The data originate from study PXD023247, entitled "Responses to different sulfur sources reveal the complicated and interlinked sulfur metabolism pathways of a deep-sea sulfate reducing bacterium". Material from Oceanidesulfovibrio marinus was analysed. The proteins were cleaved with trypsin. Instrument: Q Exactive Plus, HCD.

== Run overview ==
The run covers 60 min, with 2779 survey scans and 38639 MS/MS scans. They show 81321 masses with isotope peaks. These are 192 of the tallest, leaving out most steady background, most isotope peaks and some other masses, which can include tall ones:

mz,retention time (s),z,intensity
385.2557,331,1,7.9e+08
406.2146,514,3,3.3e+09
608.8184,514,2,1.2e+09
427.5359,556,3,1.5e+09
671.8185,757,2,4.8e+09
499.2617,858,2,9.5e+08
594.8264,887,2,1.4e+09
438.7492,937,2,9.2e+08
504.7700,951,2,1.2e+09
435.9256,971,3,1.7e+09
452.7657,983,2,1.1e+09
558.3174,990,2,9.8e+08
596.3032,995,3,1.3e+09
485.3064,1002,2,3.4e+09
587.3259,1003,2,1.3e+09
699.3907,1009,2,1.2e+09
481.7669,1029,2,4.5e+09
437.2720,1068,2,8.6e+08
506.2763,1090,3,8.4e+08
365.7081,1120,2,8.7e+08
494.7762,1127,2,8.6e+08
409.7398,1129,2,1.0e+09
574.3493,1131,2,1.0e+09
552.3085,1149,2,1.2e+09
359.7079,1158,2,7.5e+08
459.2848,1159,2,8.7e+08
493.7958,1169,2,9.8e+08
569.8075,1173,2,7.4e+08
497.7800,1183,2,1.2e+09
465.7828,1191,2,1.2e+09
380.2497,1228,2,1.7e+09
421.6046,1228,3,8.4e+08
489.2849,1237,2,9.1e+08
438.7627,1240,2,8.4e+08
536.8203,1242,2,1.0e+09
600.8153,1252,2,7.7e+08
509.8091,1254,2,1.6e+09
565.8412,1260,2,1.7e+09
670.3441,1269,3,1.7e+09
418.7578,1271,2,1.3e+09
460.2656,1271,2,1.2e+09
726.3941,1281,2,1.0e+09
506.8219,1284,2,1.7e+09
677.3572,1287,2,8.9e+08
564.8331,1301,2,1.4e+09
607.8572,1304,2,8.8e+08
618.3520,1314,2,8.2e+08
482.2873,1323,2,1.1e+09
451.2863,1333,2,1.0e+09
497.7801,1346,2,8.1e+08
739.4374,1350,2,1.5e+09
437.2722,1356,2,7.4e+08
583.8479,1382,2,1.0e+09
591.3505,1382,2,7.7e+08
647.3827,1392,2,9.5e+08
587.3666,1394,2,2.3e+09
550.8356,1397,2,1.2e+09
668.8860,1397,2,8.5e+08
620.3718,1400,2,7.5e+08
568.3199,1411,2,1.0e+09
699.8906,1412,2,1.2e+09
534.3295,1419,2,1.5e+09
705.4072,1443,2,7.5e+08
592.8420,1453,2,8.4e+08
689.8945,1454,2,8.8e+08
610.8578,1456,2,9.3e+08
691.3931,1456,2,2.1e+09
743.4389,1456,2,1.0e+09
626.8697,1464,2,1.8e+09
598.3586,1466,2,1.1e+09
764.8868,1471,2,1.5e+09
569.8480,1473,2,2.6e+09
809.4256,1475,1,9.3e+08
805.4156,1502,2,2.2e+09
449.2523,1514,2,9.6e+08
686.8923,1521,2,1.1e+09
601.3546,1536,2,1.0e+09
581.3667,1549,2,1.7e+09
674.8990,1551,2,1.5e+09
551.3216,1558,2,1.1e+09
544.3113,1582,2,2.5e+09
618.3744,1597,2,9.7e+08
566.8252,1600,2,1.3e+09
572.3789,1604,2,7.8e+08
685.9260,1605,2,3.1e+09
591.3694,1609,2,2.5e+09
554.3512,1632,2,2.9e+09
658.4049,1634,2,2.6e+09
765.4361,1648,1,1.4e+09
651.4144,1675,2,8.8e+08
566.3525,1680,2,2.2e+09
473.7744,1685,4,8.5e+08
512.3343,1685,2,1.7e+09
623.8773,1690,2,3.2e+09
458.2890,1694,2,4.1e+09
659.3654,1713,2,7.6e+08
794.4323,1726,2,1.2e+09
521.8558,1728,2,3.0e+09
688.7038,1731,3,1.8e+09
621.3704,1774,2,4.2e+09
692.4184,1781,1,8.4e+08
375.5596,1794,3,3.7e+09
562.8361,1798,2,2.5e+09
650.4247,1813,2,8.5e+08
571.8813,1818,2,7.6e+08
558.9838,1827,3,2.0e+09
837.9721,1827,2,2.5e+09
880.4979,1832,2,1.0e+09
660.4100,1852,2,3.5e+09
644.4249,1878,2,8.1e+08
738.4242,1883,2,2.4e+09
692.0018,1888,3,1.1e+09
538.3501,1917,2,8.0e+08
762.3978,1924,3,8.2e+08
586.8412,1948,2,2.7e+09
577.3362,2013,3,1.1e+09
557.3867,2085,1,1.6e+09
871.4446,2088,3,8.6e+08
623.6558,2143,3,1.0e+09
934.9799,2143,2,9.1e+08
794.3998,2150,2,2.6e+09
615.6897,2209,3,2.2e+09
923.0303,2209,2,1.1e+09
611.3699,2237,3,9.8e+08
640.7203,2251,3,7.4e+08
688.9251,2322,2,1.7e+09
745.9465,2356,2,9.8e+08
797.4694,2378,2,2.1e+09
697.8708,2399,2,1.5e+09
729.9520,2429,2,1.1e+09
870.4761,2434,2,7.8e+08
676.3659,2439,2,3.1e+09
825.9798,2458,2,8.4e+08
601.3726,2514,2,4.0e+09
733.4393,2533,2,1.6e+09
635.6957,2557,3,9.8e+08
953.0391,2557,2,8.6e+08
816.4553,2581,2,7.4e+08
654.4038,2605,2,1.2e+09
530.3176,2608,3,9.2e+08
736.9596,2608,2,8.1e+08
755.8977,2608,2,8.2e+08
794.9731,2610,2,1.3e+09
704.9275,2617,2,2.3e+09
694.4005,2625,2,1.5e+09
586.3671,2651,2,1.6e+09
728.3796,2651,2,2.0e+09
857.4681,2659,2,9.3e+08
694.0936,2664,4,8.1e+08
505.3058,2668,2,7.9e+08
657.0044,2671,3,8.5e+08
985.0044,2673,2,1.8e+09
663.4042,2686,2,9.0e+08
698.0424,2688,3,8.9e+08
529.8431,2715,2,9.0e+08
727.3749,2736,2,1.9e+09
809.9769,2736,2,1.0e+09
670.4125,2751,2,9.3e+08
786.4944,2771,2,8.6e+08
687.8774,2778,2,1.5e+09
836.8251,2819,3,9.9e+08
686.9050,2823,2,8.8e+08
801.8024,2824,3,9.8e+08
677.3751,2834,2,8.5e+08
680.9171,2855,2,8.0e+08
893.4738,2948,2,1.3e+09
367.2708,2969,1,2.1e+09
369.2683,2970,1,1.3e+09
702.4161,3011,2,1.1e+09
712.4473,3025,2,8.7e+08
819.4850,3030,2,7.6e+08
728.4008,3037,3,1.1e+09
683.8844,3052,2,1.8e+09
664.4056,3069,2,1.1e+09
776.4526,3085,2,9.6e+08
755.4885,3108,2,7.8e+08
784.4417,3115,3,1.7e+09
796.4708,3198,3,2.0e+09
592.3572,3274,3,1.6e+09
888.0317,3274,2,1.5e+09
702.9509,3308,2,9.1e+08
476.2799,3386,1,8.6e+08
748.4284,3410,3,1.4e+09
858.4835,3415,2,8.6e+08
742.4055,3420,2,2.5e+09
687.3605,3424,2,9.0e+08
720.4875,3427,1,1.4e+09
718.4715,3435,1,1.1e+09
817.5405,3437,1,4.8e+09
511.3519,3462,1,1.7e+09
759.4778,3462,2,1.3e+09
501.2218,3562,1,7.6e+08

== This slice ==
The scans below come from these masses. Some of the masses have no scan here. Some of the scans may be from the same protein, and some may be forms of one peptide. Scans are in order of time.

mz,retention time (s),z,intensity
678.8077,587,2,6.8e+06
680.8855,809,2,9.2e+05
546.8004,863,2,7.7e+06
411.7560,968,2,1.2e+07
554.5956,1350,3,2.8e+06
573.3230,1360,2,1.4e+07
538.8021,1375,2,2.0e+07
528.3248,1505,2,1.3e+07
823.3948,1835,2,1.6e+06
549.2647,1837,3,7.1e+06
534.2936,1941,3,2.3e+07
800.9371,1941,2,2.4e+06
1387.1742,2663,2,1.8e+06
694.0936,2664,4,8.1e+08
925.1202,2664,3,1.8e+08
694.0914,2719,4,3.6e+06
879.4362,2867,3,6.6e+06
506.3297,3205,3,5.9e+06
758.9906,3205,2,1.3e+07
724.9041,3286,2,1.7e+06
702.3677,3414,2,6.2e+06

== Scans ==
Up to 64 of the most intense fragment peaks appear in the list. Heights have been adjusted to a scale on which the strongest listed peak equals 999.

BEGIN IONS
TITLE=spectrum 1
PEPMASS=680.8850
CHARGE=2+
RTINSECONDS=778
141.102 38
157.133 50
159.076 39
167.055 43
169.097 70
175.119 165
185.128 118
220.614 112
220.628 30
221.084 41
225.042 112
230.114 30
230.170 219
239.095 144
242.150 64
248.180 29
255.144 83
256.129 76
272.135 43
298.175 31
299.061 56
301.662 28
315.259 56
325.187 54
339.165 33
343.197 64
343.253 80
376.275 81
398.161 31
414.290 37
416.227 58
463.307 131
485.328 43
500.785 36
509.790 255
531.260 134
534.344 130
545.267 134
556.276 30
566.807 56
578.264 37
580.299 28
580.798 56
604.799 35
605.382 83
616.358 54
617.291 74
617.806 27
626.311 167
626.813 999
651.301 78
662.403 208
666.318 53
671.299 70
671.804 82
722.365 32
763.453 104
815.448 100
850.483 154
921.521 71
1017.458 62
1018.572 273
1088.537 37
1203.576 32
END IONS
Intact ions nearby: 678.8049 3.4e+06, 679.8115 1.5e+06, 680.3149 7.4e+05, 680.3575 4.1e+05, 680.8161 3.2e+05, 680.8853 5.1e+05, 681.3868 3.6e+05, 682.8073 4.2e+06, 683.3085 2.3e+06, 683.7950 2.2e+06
Candidate sequences:
* IAGTPASTGAASK[TMT6plex]: 99%
Protein: Bacterioferritin (DQK91_16975, A0A6P1ZEG7)
Marked peaks:
157.133,a2
185.128,b2
230.114,internal AGT
230.170,cleaved tag
242.150,b3
256.129,internal GTP
325.187,b4-H2O
343.197,b4
376.275,y1
463.307,y2
500.785,y9-H2O++
509.790,y9++
534.344,y3
605.382,y4
662.403,y5
763.453,y6
850.483,y7
921.521,y8
1018.572,y9

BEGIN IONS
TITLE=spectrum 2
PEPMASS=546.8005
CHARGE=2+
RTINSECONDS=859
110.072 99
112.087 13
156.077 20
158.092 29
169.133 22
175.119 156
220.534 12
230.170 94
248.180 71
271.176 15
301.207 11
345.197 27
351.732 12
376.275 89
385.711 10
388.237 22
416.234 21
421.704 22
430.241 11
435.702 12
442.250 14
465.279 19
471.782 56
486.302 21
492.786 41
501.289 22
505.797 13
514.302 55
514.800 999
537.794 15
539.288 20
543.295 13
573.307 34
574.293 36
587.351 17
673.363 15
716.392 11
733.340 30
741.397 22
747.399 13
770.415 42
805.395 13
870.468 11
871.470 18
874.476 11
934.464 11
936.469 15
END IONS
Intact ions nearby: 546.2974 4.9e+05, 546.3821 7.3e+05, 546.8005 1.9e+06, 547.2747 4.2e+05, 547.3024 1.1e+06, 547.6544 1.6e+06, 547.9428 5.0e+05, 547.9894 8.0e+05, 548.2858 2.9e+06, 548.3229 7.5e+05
Candidate sequences:
* [TMT6plex]-M[Oxidation]ETPTIR: 90%
Protein: YcaO domain-containing protein (E8L03_06430, A0ABX6NDA9)
Marked peaks:
112.087,imm R-NH3
158.092,y1-NH3
175.119,y1
230.170,cleaved tag
271.176,y2-NH3
442.250,b2-CH4SO
486.302,y4
514.800,precursor-CH4SO++
537.794,precursor-H2O++
543.295,b3-CH4SO
587.351,y5
716.392,y6
741.397,b5-CH4SO
805.395,b5

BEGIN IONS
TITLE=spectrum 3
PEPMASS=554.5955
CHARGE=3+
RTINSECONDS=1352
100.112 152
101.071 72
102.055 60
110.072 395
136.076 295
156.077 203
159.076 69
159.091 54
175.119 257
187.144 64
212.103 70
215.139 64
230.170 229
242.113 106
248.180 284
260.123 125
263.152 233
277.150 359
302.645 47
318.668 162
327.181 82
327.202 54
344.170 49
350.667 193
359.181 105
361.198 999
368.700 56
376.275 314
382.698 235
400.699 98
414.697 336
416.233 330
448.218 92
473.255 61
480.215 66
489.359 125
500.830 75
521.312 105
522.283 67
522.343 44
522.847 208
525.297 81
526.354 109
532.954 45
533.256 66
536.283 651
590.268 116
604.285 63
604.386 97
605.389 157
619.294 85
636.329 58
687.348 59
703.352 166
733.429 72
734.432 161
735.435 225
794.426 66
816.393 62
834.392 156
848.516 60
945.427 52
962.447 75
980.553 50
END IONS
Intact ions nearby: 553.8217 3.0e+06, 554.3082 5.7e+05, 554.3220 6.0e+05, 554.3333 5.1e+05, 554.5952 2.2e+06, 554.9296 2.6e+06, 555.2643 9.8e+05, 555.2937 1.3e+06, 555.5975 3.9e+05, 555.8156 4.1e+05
Candidate sequences:
* [TMT6plex]-AN[Deamidated]HM[Oxidation]QMLNDWR: 98%
Protein: Cytochrome C (DQK91_17345, A0A6P1ZCN3)
Marked peaks:
101.071,imm Q
110.072,imm H
159.091,imm W
175.119,y1
230.170,cleaved tag
277.150,b3++
344.170,y2-NH3
350.667,b4++
361.198,y2
414.697,b5++
416.233,b2
480.215,b6++
525.297,a3
590.268,y4
636.329,b4-CH4SO
703.352,y5
834.392,y6
945.427,y7-NH3
962.447,y7

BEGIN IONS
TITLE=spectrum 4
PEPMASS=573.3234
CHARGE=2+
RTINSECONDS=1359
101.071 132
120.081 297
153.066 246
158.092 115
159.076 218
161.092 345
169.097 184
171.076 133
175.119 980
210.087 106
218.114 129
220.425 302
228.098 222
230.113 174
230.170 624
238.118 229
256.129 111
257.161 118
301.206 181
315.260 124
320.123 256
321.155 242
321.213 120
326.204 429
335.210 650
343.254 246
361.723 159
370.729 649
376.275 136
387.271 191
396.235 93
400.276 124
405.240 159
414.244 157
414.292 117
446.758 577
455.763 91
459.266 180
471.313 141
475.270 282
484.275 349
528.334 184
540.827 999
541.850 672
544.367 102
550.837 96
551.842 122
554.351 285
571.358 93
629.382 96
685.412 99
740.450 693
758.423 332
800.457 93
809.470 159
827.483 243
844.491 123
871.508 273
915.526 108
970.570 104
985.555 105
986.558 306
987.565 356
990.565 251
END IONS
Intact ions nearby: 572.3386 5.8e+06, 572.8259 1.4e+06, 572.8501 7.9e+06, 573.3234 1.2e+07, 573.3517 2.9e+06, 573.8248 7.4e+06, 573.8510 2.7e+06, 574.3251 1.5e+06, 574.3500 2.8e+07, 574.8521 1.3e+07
Candidate sequences:
* [TMT6plex]-IAGTPASTGAA: 99%
Protein: Bacterioferritin (DQK91_16975, A0A6P1ZEG7)
Marked peaks:
161.092,y2
218.114,y3
230.170,cleaved tag
315.260,a1
343.254,b1
414.292,b2
471.313,b3
554.351,b4-H2O
740.450,b6
809.470,b7-H2O
827.483,b7
985.555,b9

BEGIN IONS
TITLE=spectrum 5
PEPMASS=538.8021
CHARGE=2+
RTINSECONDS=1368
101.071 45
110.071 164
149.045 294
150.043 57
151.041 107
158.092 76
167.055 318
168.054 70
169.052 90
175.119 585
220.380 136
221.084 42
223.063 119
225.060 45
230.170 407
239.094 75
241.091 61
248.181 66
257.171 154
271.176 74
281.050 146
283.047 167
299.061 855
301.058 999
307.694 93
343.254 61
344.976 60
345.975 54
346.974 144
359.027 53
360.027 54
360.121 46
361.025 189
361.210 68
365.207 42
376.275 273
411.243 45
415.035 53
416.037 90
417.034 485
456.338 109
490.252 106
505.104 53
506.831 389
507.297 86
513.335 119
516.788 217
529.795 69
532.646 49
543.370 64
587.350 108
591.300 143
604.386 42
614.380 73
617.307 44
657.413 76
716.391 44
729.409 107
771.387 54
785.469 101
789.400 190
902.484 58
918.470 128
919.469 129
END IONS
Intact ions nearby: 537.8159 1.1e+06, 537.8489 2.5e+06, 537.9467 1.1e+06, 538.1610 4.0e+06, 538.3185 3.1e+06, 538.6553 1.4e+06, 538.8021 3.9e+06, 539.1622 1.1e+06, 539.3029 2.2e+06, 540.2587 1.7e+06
Compared with scan 2, this peptide measures about 16.00 Da lighter. The peaks in common include scan 2's y1, y5 and y6. Shifted by that mass: scan 2's b5 to 789.400.
Candidate sequences:
* [TMT6plex]-METPTIR: 98%
Protein: YcaO domain-containing protein (E8L03_06430, A0ABX6NDA9)
Marked peaks:
158.092,y1-NH3
175.119,y1
230.170,cleaved tag
271.176,y2-NH3
361.210,b1
490.252,b2
529.795,precursor-H2O++
587.350,y5
591.300,b3
716.391,y6
771.387,b5-H2O
789.400,b5
902.484,b6

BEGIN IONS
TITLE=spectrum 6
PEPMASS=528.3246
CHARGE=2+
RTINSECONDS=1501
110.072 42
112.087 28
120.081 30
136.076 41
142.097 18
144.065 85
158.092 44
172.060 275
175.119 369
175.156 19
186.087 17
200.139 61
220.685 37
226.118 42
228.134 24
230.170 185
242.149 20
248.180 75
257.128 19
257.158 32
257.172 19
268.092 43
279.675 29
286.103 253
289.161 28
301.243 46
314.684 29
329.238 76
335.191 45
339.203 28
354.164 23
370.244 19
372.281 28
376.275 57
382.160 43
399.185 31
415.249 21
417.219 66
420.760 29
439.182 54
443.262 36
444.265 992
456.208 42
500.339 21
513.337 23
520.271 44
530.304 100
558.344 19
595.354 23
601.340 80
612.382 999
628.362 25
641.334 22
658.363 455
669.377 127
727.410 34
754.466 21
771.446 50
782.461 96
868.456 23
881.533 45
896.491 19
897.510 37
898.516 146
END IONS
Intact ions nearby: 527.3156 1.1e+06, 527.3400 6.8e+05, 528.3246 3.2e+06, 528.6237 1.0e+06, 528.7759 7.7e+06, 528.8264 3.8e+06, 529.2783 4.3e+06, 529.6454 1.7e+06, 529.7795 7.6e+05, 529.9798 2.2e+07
Candidate sequences:
* [TMT6plex]-VDPQLVR: 70%
Protein: Peptidase M15 (E8L03_00340, A0ABX6NA42), if the peptide is right
Marked peaks:
112.087,imm R-NH3
158.092,y1-NH3
175.119,y1
226.118,internal PQ
230.170,cleaved tag
242.149,internal QL
257.158,y2-NH3
301.243,a1
329.238,b1
339.203,internal PQL
370.244,y3-NH3
444.265,b2
595.354,y5-NH3
612.382,y5
669.377,b4
727.410,y6
754.466,a5
782.461,b5
881.533,b6

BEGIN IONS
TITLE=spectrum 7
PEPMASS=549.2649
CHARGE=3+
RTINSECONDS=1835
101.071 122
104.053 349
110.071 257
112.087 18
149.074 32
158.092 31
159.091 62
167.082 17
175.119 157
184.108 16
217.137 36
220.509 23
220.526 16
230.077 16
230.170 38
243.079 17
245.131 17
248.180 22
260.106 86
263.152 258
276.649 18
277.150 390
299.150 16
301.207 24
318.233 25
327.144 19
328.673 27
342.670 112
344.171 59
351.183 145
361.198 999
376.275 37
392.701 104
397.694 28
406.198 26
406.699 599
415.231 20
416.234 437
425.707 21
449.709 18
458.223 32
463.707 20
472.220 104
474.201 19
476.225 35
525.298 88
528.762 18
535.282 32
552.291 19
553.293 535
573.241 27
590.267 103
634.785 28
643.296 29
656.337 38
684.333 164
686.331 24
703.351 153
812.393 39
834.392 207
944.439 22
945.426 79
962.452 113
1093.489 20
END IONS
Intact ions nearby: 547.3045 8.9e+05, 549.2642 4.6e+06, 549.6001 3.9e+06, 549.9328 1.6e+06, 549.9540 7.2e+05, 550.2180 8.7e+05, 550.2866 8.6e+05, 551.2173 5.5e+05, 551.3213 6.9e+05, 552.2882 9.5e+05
Relative to scan 3, the neutral mass is about 15.99 Da lighter. The peaks in common include that scan's b2, b3++, y1, y2, y4, y5, y6 and y7. Moved by the same mass, divided by the ion's charge: scan 3's b4++ to 342.670, b5++ to 406.699, b6++ to 472.220.
Candidate sequences:
* [TMT6plex]-AN[Deamidated]HMQMLNDWR: 99%
Protein: Cytochrome C (DQK91_17345, A0A6P1ZCN3)
Marked peaks:
101.071,imm Q
104.053,imm M
110.071,imm H
112.087,imm R-NH3
158.092,y1-NH3
159.091,imm W
175.119,y1
217.137,internal ML-CO
230.077,internal ND
230.170,cleaved tag
245.131,internal ML
260.106,internal MQ
277.150,b3++
301.207,b1
342.670,b4++
344.171,y2-NH3
361.198,y2
397.694,b5-H2O++
406.699,b5++
416.234,b2
463.707,b6-NH3++
472.220,b6++
474.201,internal MLND
476.225,y3
525.298,a3
528.762,b7++
535.282,b3-H2O
553.293,b3
573.241,y4-NH3
590.267,y4
634.785,b9-NH3++
643.296,b9++
656.337,a4
684.333,b4
686.331,y5-NH3
703.351,y5
812.393,b5
834.392,y6
944.439,y7-H2O
945.426,y7-NH3
962.452,y7
1093.489,y8

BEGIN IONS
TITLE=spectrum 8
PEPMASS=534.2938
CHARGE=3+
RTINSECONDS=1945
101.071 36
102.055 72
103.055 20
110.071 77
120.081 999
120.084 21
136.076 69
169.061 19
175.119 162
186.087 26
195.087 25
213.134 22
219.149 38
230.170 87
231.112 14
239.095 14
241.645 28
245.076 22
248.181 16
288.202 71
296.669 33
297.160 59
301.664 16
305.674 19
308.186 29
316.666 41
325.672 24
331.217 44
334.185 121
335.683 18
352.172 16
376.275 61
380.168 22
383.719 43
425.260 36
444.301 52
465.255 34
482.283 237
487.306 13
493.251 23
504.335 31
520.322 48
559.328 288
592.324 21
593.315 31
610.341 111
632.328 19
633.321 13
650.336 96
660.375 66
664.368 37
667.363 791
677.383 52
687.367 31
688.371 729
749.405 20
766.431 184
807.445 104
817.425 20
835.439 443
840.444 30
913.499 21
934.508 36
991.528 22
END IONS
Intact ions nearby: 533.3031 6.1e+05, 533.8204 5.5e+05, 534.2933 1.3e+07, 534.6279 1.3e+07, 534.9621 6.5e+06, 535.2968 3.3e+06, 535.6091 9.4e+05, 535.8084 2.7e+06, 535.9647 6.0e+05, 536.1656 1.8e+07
Candidate sequences:
* [TMT6plex]-TLDEFVGQGHLR: 99%
Protein: Replication-associated recombination protein A (E8L03_03940, A0ABX6NNF1)
Marked peaks:
101.071,imm Q
102.055,imm E
110.071,imm H
120.081,imm F
175.119,y1
186.087,internal GQ
195.087,internal GH
213.134,y3++
230.170,cleaved tag
241.645,y4++
245.076,internal DE
288.202,y2
297.160,y5-NH3++
305.674,y5++
325.672,y6-NH3++
331.217,b1
334.185,y6++
380.168,internal GQGH
383.719,y7++
425.260,y3
444.301,b2
465.255,y4-NH3
482.283,y4
559.328,b3
593.315,y5-NH3
610.341,y5
650.336,y6-NH3
660.375,a4
667.363,y6
688.371,b4
749.405,y7-NH3
766.431,y7
807.445,a5
817.425,b5-H2O
835.439,b5
913.499,y8
934.508,b6
991.528,b7

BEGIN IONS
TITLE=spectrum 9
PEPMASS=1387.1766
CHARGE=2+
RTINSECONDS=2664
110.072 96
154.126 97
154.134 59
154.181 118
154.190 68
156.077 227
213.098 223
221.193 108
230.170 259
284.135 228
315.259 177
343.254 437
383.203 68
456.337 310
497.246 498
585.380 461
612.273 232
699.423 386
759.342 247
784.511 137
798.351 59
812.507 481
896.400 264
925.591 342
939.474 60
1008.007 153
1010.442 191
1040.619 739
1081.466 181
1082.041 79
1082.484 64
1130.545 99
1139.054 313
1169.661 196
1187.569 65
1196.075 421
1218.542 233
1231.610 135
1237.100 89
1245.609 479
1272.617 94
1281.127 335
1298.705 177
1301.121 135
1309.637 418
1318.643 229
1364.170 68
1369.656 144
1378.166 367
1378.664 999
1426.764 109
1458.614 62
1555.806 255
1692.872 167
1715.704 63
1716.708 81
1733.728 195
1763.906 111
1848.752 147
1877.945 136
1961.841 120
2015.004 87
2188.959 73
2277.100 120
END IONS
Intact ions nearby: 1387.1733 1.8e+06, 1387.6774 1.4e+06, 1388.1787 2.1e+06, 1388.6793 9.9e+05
Candidate sequences:
* [TMT6plex]-LLENIIDEEQEHANHFDNVAGH: 99%
Protein: Bacterioferritin (DQK91_16975, A0A6P1ZEG7)
Marked peaks:
110.072,imm H
156.077,y1
213.098,y2
230.170,cleaved tag
284.135,y3
315.259,a1
343.254,b1
383.203,y4
456.337,b2
497.246,y5
585.380,b3
612.273,y6
699.423,b4
759.342,y7
784.511,a5
812.507,b5
896.400,y8
925.591,b6
939.474,b14++
1008.007,b15++
1010.442,y9
1040.619,b7
1130.545,b17-NH3++
1139.054,b17++
1169.661,b8
1187.569,b18-NH3++
1196.075,b18++
1218.542,y11
1237.100,b19-NH3++
1245.609,b19++
1272.617,b20-NH3++
1281.127,b20++
1298.705,b9
1301.121,b21-NH3++
1309.637,b21++
1378.166,precursor-H2O++
1378.664,precursor-NH3++
1426.764,b10
1458.614,y13-NH3
1555.806,b11
1692.872,b12
1715.704,y15-H2O
1716.708,y15-NH3
1733.728,y15
1763.906,b13
1848.752,y16
1877.945,b14
1961.841,y17
2015.004,b15
2188.959,y19
2277.100,b17

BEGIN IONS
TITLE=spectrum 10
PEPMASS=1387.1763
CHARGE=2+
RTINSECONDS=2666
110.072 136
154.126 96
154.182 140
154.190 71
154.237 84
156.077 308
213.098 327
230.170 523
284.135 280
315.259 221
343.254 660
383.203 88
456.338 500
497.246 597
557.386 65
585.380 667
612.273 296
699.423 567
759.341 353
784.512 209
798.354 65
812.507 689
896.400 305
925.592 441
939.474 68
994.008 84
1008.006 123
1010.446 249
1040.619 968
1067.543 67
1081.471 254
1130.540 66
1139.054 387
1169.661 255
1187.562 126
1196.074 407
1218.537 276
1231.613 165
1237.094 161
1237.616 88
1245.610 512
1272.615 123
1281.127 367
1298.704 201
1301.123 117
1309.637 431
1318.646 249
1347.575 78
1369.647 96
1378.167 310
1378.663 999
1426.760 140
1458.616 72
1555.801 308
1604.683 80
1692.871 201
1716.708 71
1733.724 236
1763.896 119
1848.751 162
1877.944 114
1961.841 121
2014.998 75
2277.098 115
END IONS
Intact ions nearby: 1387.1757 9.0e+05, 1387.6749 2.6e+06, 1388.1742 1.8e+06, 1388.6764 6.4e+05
The same precursor as scan 9 and at about the same time. Recurring here: that scan's y6, y7, y8, y9, y11, y15, y16 and y17.
Candidate sequences:
* [TMT6plex]-LLENIIDEEQEHANHFDNVAGH: 99%
Protein: Bacterioferritin (DQK91_16975, A0A6P1ZEG7)
Marked peaks:
110.072,imm H
156.077,y1
213.098,y2
230.170,cleaved tag
284.135,y3
315.259,a1
343.254,b1
383.203,y4
456.338,b2
497.246,y5
557.386,a3
585.380,b3
612.273,y6
699.423,b4
759.341,y7
784.512,a5
812.507,b5
896.400,y8
925.592,b6
939.474,b14++
1008.006,b15++
1010.446,y9
1040.619,b7
1081.471,y10
1130.540,b17-NH3++
1139.054,b17++
1169.661,b8
1187.562,b18-NH3++
1196.074,b18++
1218.537,y11
1237.094,b19-NH3++
1245.610,b19++
1272.615,b20-NH3++
1281.127,b20++
1298.704,b9
1301.123,b21-NH3++
1309.637,b21++
1347.575,y12
1378.167,precursor-H2O++
1378.663,precursor-NH3++
1426.760,b10
1458.616,y13-NH3
1555.801,b11
1604.683,y14
1692.871,b12
1716.708,y15-NH3
1733.724,y15
1763.896,b13
1848.751,y16
1877.944,b14
1961.841,y17
2014.998,b15
2277.098,b17

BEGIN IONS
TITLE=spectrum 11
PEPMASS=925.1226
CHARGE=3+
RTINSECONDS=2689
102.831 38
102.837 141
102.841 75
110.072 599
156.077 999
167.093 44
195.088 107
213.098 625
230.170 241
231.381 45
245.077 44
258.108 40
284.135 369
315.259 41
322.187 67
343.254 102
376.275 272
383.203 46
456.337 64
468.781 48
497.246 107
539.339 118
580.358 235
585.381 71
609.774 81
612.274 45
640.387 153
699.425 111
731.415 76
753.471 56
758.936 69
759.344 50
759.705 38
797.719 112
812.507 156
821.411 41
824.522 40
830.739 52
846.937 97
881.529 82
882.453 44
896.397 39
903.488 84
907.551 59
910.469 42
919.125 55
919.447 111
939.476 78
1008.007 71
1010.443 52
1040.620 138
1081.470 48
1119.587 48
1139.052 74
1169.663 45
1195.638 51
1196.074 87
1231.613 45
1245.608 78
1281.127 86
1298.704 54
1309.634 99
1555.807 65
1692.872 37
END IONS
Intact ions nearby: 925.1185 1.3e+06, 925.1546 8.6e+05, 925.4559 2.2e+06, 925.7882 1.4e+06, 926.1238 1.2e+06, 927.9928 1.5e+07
The same neutral mass as scan 9, at another charge and at about the same time. Shared peaks include that scan's y2, y3, y4, y5, y6, y7, y8 and y9.
Candidate sequences:
* [TMT6plex]-LLENIIDEEQEHANHFDNVAGH: 99%
Protein: Bacterioferritin (DQK91_16975, A0A6P1ZEG7)
Marked peaks:
110.072,imm H
156.077,y1
195.088,y2-H2O
213.098,y2
230.170,cleaved tag
245.077,internal DE
258.108,internal EQ
284.135,y3
315.259,a1
343.254,b1
383.203,y4
456.337,b2
497.246,y5
585.381,b3
609.774,y11++
612.274,y6
699.425,b4
759.344,y7
812.507,b5
846.937,b12++
882.453,b13++
896.397,y8
919.447,precursor-NH3+++
939.476,b14++
1008.007,b15++
1010.443,y9
1040.620,b7
1139.052,b17++
1169.663,b8
1196.074,b18++
1245.608,b19++
1281.127,b20++
1298.704,b9
1309.634,b21++
1555.807,b11
1692.872,b12

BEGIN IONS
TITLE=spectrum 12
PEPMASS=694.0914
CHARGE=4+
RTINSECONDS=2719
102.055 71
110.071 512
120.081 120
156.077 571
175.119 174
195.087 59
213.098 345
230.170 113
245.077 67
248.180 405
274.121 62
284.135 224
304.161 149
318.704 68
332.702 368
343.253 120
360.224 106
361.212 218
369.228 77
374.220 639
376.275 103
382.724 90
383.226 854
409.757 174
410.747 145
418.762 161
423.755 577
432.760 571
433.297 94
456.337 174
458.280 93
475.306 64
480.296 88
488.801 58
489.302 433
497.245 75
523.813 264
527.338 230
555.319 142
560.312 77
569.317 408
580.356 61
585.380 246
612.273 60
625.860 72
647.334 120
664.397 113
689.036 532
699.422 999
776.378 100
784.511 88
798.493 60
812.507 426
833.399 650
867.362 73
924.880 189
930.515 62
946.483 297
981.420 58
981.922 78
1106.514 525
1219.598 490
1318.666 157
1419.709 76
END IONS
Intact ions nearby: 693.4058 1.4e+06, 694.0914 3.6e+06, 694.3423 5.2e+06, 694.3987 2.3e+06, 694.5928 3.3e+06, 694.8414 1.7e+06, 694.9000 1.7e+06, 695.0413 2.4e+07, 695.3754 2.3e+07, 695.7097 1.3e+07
Same neutral mass as scan 10, in a different charge state. Recurring here: that scan's b3, b4, b5, y1, y2, y3, y5 and y6.
Candidate sequences:
* [TMT6plex]-LLENIIDEEQEHANHFDNVAGH: 99%
Protein: Bacterioferritin (DQK91_16975, A0A6P1ZEG7)
Marked peaks:
102.055,imm E
110.071,imm H
120.081,imm F
156.077,y1
195.087,y2-H2O
213.098,y2
230.170,cleaved tag
284.135,y3
343.253,b1
456.337,b2
497.245,y5
585.380,b3
612.273,y6
699.422,b4
784.511,a5
812.507,b5
867.362,y15++
924.880,y16++
981.420,y17++
981.922,y17++ isotope

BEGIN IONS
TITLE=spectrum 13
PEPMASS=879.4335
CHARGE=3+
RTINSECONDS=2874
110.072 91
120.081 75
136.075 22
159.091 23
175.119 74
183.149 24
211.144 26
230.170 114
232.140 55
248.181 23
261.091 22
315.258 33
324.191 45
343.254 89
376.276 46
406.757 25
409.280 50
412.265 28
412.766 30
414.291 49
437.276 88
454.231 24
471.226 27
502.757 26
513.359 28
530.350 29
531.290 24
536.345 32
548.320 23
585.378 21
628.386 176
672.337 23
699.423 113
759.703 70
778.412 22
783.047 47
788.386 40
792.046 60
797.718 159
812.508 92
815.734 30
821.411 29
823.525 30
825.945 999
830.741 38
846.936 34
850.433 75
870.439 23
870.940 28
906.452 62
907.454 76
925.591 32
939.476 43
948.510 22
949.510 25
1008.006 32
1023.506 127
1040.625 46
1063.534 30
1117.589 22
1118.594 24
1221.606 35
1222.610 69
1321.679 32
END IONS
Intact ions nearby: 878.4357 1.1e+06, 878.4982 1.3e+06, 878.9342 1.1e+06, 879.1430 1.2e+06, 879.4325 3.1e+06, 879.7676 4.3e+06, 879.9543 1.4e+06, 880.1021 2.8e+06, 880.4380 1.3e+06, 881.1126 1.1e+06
Against scan 12, this peptide measures about 137.06 Da lighter. Recurring here: scan 12's b1, b3, b4 and b5.
Candidate sequences:
* [TMT6plex]-LLENIIDEEQEHANHFDNVAG: 90%
Protein: Bacterioferritin (DQK91_16975, A0A6P1ZEG7)
Marked peaks:
110.072,imm H
120.081,imm F
230.170,cleaved tag
315.258,a1
343.254,b1
585.378,b3
699.423,b4
812.508,b5
846.936,b12++
925.591,b6
939.476,b14++
1008.006,b15++
1040.625,b7

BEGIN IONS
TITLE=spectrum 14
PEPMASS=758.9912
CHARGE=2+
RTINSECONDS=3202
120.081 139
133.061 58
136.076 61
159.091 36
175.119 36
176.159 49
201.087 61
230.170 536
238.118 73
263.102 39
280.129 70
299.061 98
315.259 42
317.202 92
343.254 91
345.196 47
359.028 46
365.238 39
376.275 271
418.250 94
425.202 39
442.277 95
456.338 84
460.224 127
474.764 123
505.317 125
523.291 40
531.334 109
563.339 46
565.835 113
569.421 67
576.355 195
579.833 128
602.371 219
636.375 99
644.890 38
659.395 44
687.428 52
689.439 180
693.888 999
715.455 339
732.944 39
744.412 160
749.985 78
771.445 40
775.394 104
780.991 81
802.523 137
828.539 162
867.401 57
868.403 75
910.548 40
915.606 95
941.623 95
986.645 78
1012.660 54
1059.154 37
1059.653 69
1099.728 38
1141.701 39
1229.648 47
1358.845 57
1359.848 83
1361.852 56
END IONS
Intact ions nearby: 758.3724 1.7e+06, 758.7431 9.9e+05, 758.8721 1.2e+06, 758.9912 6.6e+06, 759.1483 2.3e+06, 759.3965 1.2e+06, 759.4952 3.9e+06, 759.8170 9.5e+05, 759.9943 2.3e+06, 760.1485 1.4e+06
Candidate sequences:
* [TMT6plex]-STLALLLAEK[TMT6plex]: 99%
Protein: Replication-associated recombination protein A (E8L03_03940, A0ABX6NNF1)
Marked peaks:
230.170,cleaved tag
317.202,b1
376.275,y1
418.250,b2
505.317,y2
531.334,b3
576.355,y3
602.371,b4
689.439,y4
715.455,b5
749.985,precursor-H2O++
802.523,y5
828.539,b6
915.606,y6
941.623,b7
986.645,y7
1012.660,b8
1099.728,y8
1141.701,b9

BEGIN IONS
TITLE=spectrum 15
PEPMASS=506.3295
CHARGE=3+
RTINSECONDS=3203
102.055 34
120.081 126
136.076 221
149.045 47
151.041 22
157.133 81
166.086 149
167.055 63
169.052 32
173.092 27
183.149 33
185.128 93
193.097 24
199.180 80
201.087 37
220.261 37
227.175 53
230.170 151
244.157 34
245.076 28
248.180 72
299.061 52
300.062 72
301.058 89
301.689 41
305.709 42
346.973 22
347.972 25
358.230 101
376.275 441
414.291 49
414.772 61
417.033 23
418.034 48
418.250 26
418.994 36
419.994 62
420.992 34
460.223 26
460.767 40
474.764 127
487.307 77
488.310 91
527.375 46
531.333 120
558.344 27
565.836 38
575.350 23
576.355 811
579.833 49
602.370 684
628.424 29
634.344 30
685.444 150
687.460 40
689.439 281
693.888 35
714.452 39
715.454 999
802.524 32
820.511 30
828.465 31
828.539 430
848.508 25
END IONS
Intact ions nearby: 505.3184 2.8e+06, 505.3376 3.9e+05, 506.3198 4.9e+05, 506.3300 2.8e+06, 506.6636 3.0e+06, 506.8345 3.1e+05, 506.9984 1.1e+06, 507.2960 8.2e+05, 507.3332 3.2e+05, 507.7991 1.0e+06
The same neutral mass as scan 14, in a different charge state and at about the same time. The peaks in common include scan 14's b3, b4, b5, b6, y1, y3, y4 and y5.
Candidate sequences:
* [TMT6plex]-STLALLLAEK[TMT6plex]: 99%
Protein: Replication-associated recombination protein A (E8L03_03940, A0ABX6NNF1)
Marked peaks:
102.055,imm E
157.133,internal LA-CO
173.092,internal AE-CO
185.128,internal LA
199.180,internal LL-CO
201.087,internal AE
227.175,internal LL
230.170,cleaved tag
244.157,y2-H2O++
376.275,y1
418.250,b2
487.307,y2-H2O
531.333,b3
558.344,y3-H2O
576.355,y3
602.370,b4
687.460,a5
689.439,y4
715.454,b5
802.524,y5
828.539,b6

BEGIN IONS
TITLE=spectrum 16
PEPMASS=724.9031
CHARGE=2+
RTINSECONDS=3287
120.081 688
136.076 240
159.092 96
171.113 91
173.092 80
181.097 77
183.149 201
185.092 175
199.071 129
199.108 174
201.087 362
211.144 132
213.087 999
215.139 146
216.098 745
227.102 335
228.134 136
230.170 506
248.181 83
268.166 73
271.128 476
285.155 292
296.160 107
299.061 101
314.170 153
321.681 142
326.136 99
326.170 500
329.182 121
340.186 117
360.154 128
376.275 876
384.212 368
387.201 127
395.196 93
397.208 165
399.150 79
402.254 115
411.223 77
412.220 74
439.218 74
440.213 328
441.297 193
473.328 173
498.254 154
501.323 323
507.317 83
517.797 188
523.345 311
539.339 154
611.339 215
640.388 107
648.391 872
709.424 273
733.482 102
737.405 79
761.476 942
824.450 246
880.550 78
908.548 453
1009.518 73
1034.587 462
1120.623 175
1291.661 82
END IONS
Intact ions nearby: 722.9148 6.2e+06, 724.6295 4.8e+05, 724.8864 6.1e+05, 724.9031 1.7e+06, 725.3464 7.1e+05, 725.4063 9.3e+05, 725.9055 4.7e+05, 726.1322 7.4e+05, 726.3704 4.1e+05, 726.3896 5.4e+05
Candidate sequences:
* EALTPLDWFK[TMT6plex]: 99%
Protein: YcaO domain-containing protein (E8L03_06430, A0ABX6NDA9)
Marked peaks:
120.081,imm F
159.092,imm W
173.092,a2
201.087,b2
230.170,cleaved tag
296.160,b3-H2O
314.170,b3
326.170,internal PLD
376.275,y1
397.208,b4-H2O
517.797,y6++
523.345,y2
709.424,y3
824.450,y4
1034.587,y6

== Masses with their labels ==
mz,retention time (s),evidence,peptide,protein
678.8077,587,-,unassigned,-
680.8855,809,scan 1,IAGTPASTGAASK[TMT6plex],Bacterioferritin (A0A6P1ZEG7)
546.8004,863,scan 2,[TMT6plex]-M[Oxidation]ETPTIR,YcaO domain-containing protein (A0ABX6NDA9)
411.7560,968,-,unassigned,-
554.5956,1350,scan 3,[TMT6plex]-AN[Deamidated]HM[Oxidation]QMLNDWR,Cytochrome C (A0A6P1ZCN3)
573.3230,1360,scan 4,[TMT6plex]-IAGTPASTGAA,Bacterioferritin (A0A6P1ZEG7)
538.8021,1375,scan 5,[TMT6plex]-METPTIR,YcaO domain-containing protein (A0ABX6NDA9)
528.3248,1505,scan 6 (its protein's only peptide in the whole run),[TMT6plex]-VDPQLVR (uncertain),"Peptidase M15 (A0ABX6NA42), if the peptide is right (rests on one peptide)"
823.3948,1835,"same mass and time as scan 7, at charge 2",[TMT6plex]-AN[Deamidated]HMQMLNDWR,Cytochrome C (A0A6P1ZCN3)
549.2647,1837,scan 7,[TMT6plex]-AN[Deamidated]HMQMLNDWR,Cytochrome C (A0A6P1ZCN3)
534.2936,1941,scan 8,[TMT6plex]-TLDEFVGQGHLR,Replication-associated recombination protein A (A0ABX6NNF1)
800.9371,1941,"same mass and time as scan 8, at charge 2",[TMT6plex]-TLDEFVGQGHLR,Replication-associated recombination protein A (A0ABX6NNF1)
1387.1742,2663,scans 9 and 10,[TMT6plex]-LLENIIDEEQEHANHFDNVAGH,Bacterioferritin (A0A6P1ZEG7)
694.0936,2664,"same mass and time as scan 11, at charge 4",[TMT6plex]-LLENIIDEEQEHANHFDNVAGH,Bacterioferritin (A0A6P1ZEG7)
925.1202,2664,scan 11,[TMT6plex]-LLENIIDEEQEHANHFDNVAGH,Bacterioferritin (A0A6P1ZEG7)
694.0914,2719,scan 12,[TMT6plex]-LLENIIDEEQEHANHFDNVAGH,Bacterioferritin (A0A6P1ZEG7)
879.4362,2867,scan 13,[TMT6plex]-LLENIIDEEQEHANHFDNVAG,Bacterioferritin (A0A6P1ZEG7)
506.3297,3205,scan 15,[TMT6plex]-STLALLLAEK[TMT6plex],Replication-associated recombination protein A (A0ABX6NNF1)
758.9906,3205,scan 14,[TMT6plex]-STLALLLAEK[TMT6plex],Replication-associated recombination protein A (A0ABX6NNF1)
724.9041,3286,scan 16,EALTPLDWFK[TMT6plex],YcaO domain-containing protein (A0ABX6NDA9)
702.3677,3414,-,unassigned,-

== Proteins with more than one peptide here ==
- Scans 1, 4, 9, 10, 11, 12 and 13: 4 peptides of Bacterioferritin (DQK91_16975, A0A6P1ZEG7). These scans cover residues 122-143 and 155-167 of its 176 residues.
- Scans 2, 5 and 16: 2 peptides of YcaO domain-containing protein (E8L03_06430, A0ABX6NDA9). These scans cover residues 167-176 and 215-221 of its 580 residues.
- Scans 8, 14 and 15: 2 peptides of Replication-associated recombination protein A (E8L03_03940, A0ABX6NNF1). These scans cover residues 19-30 and 56-65 of its 406 residues.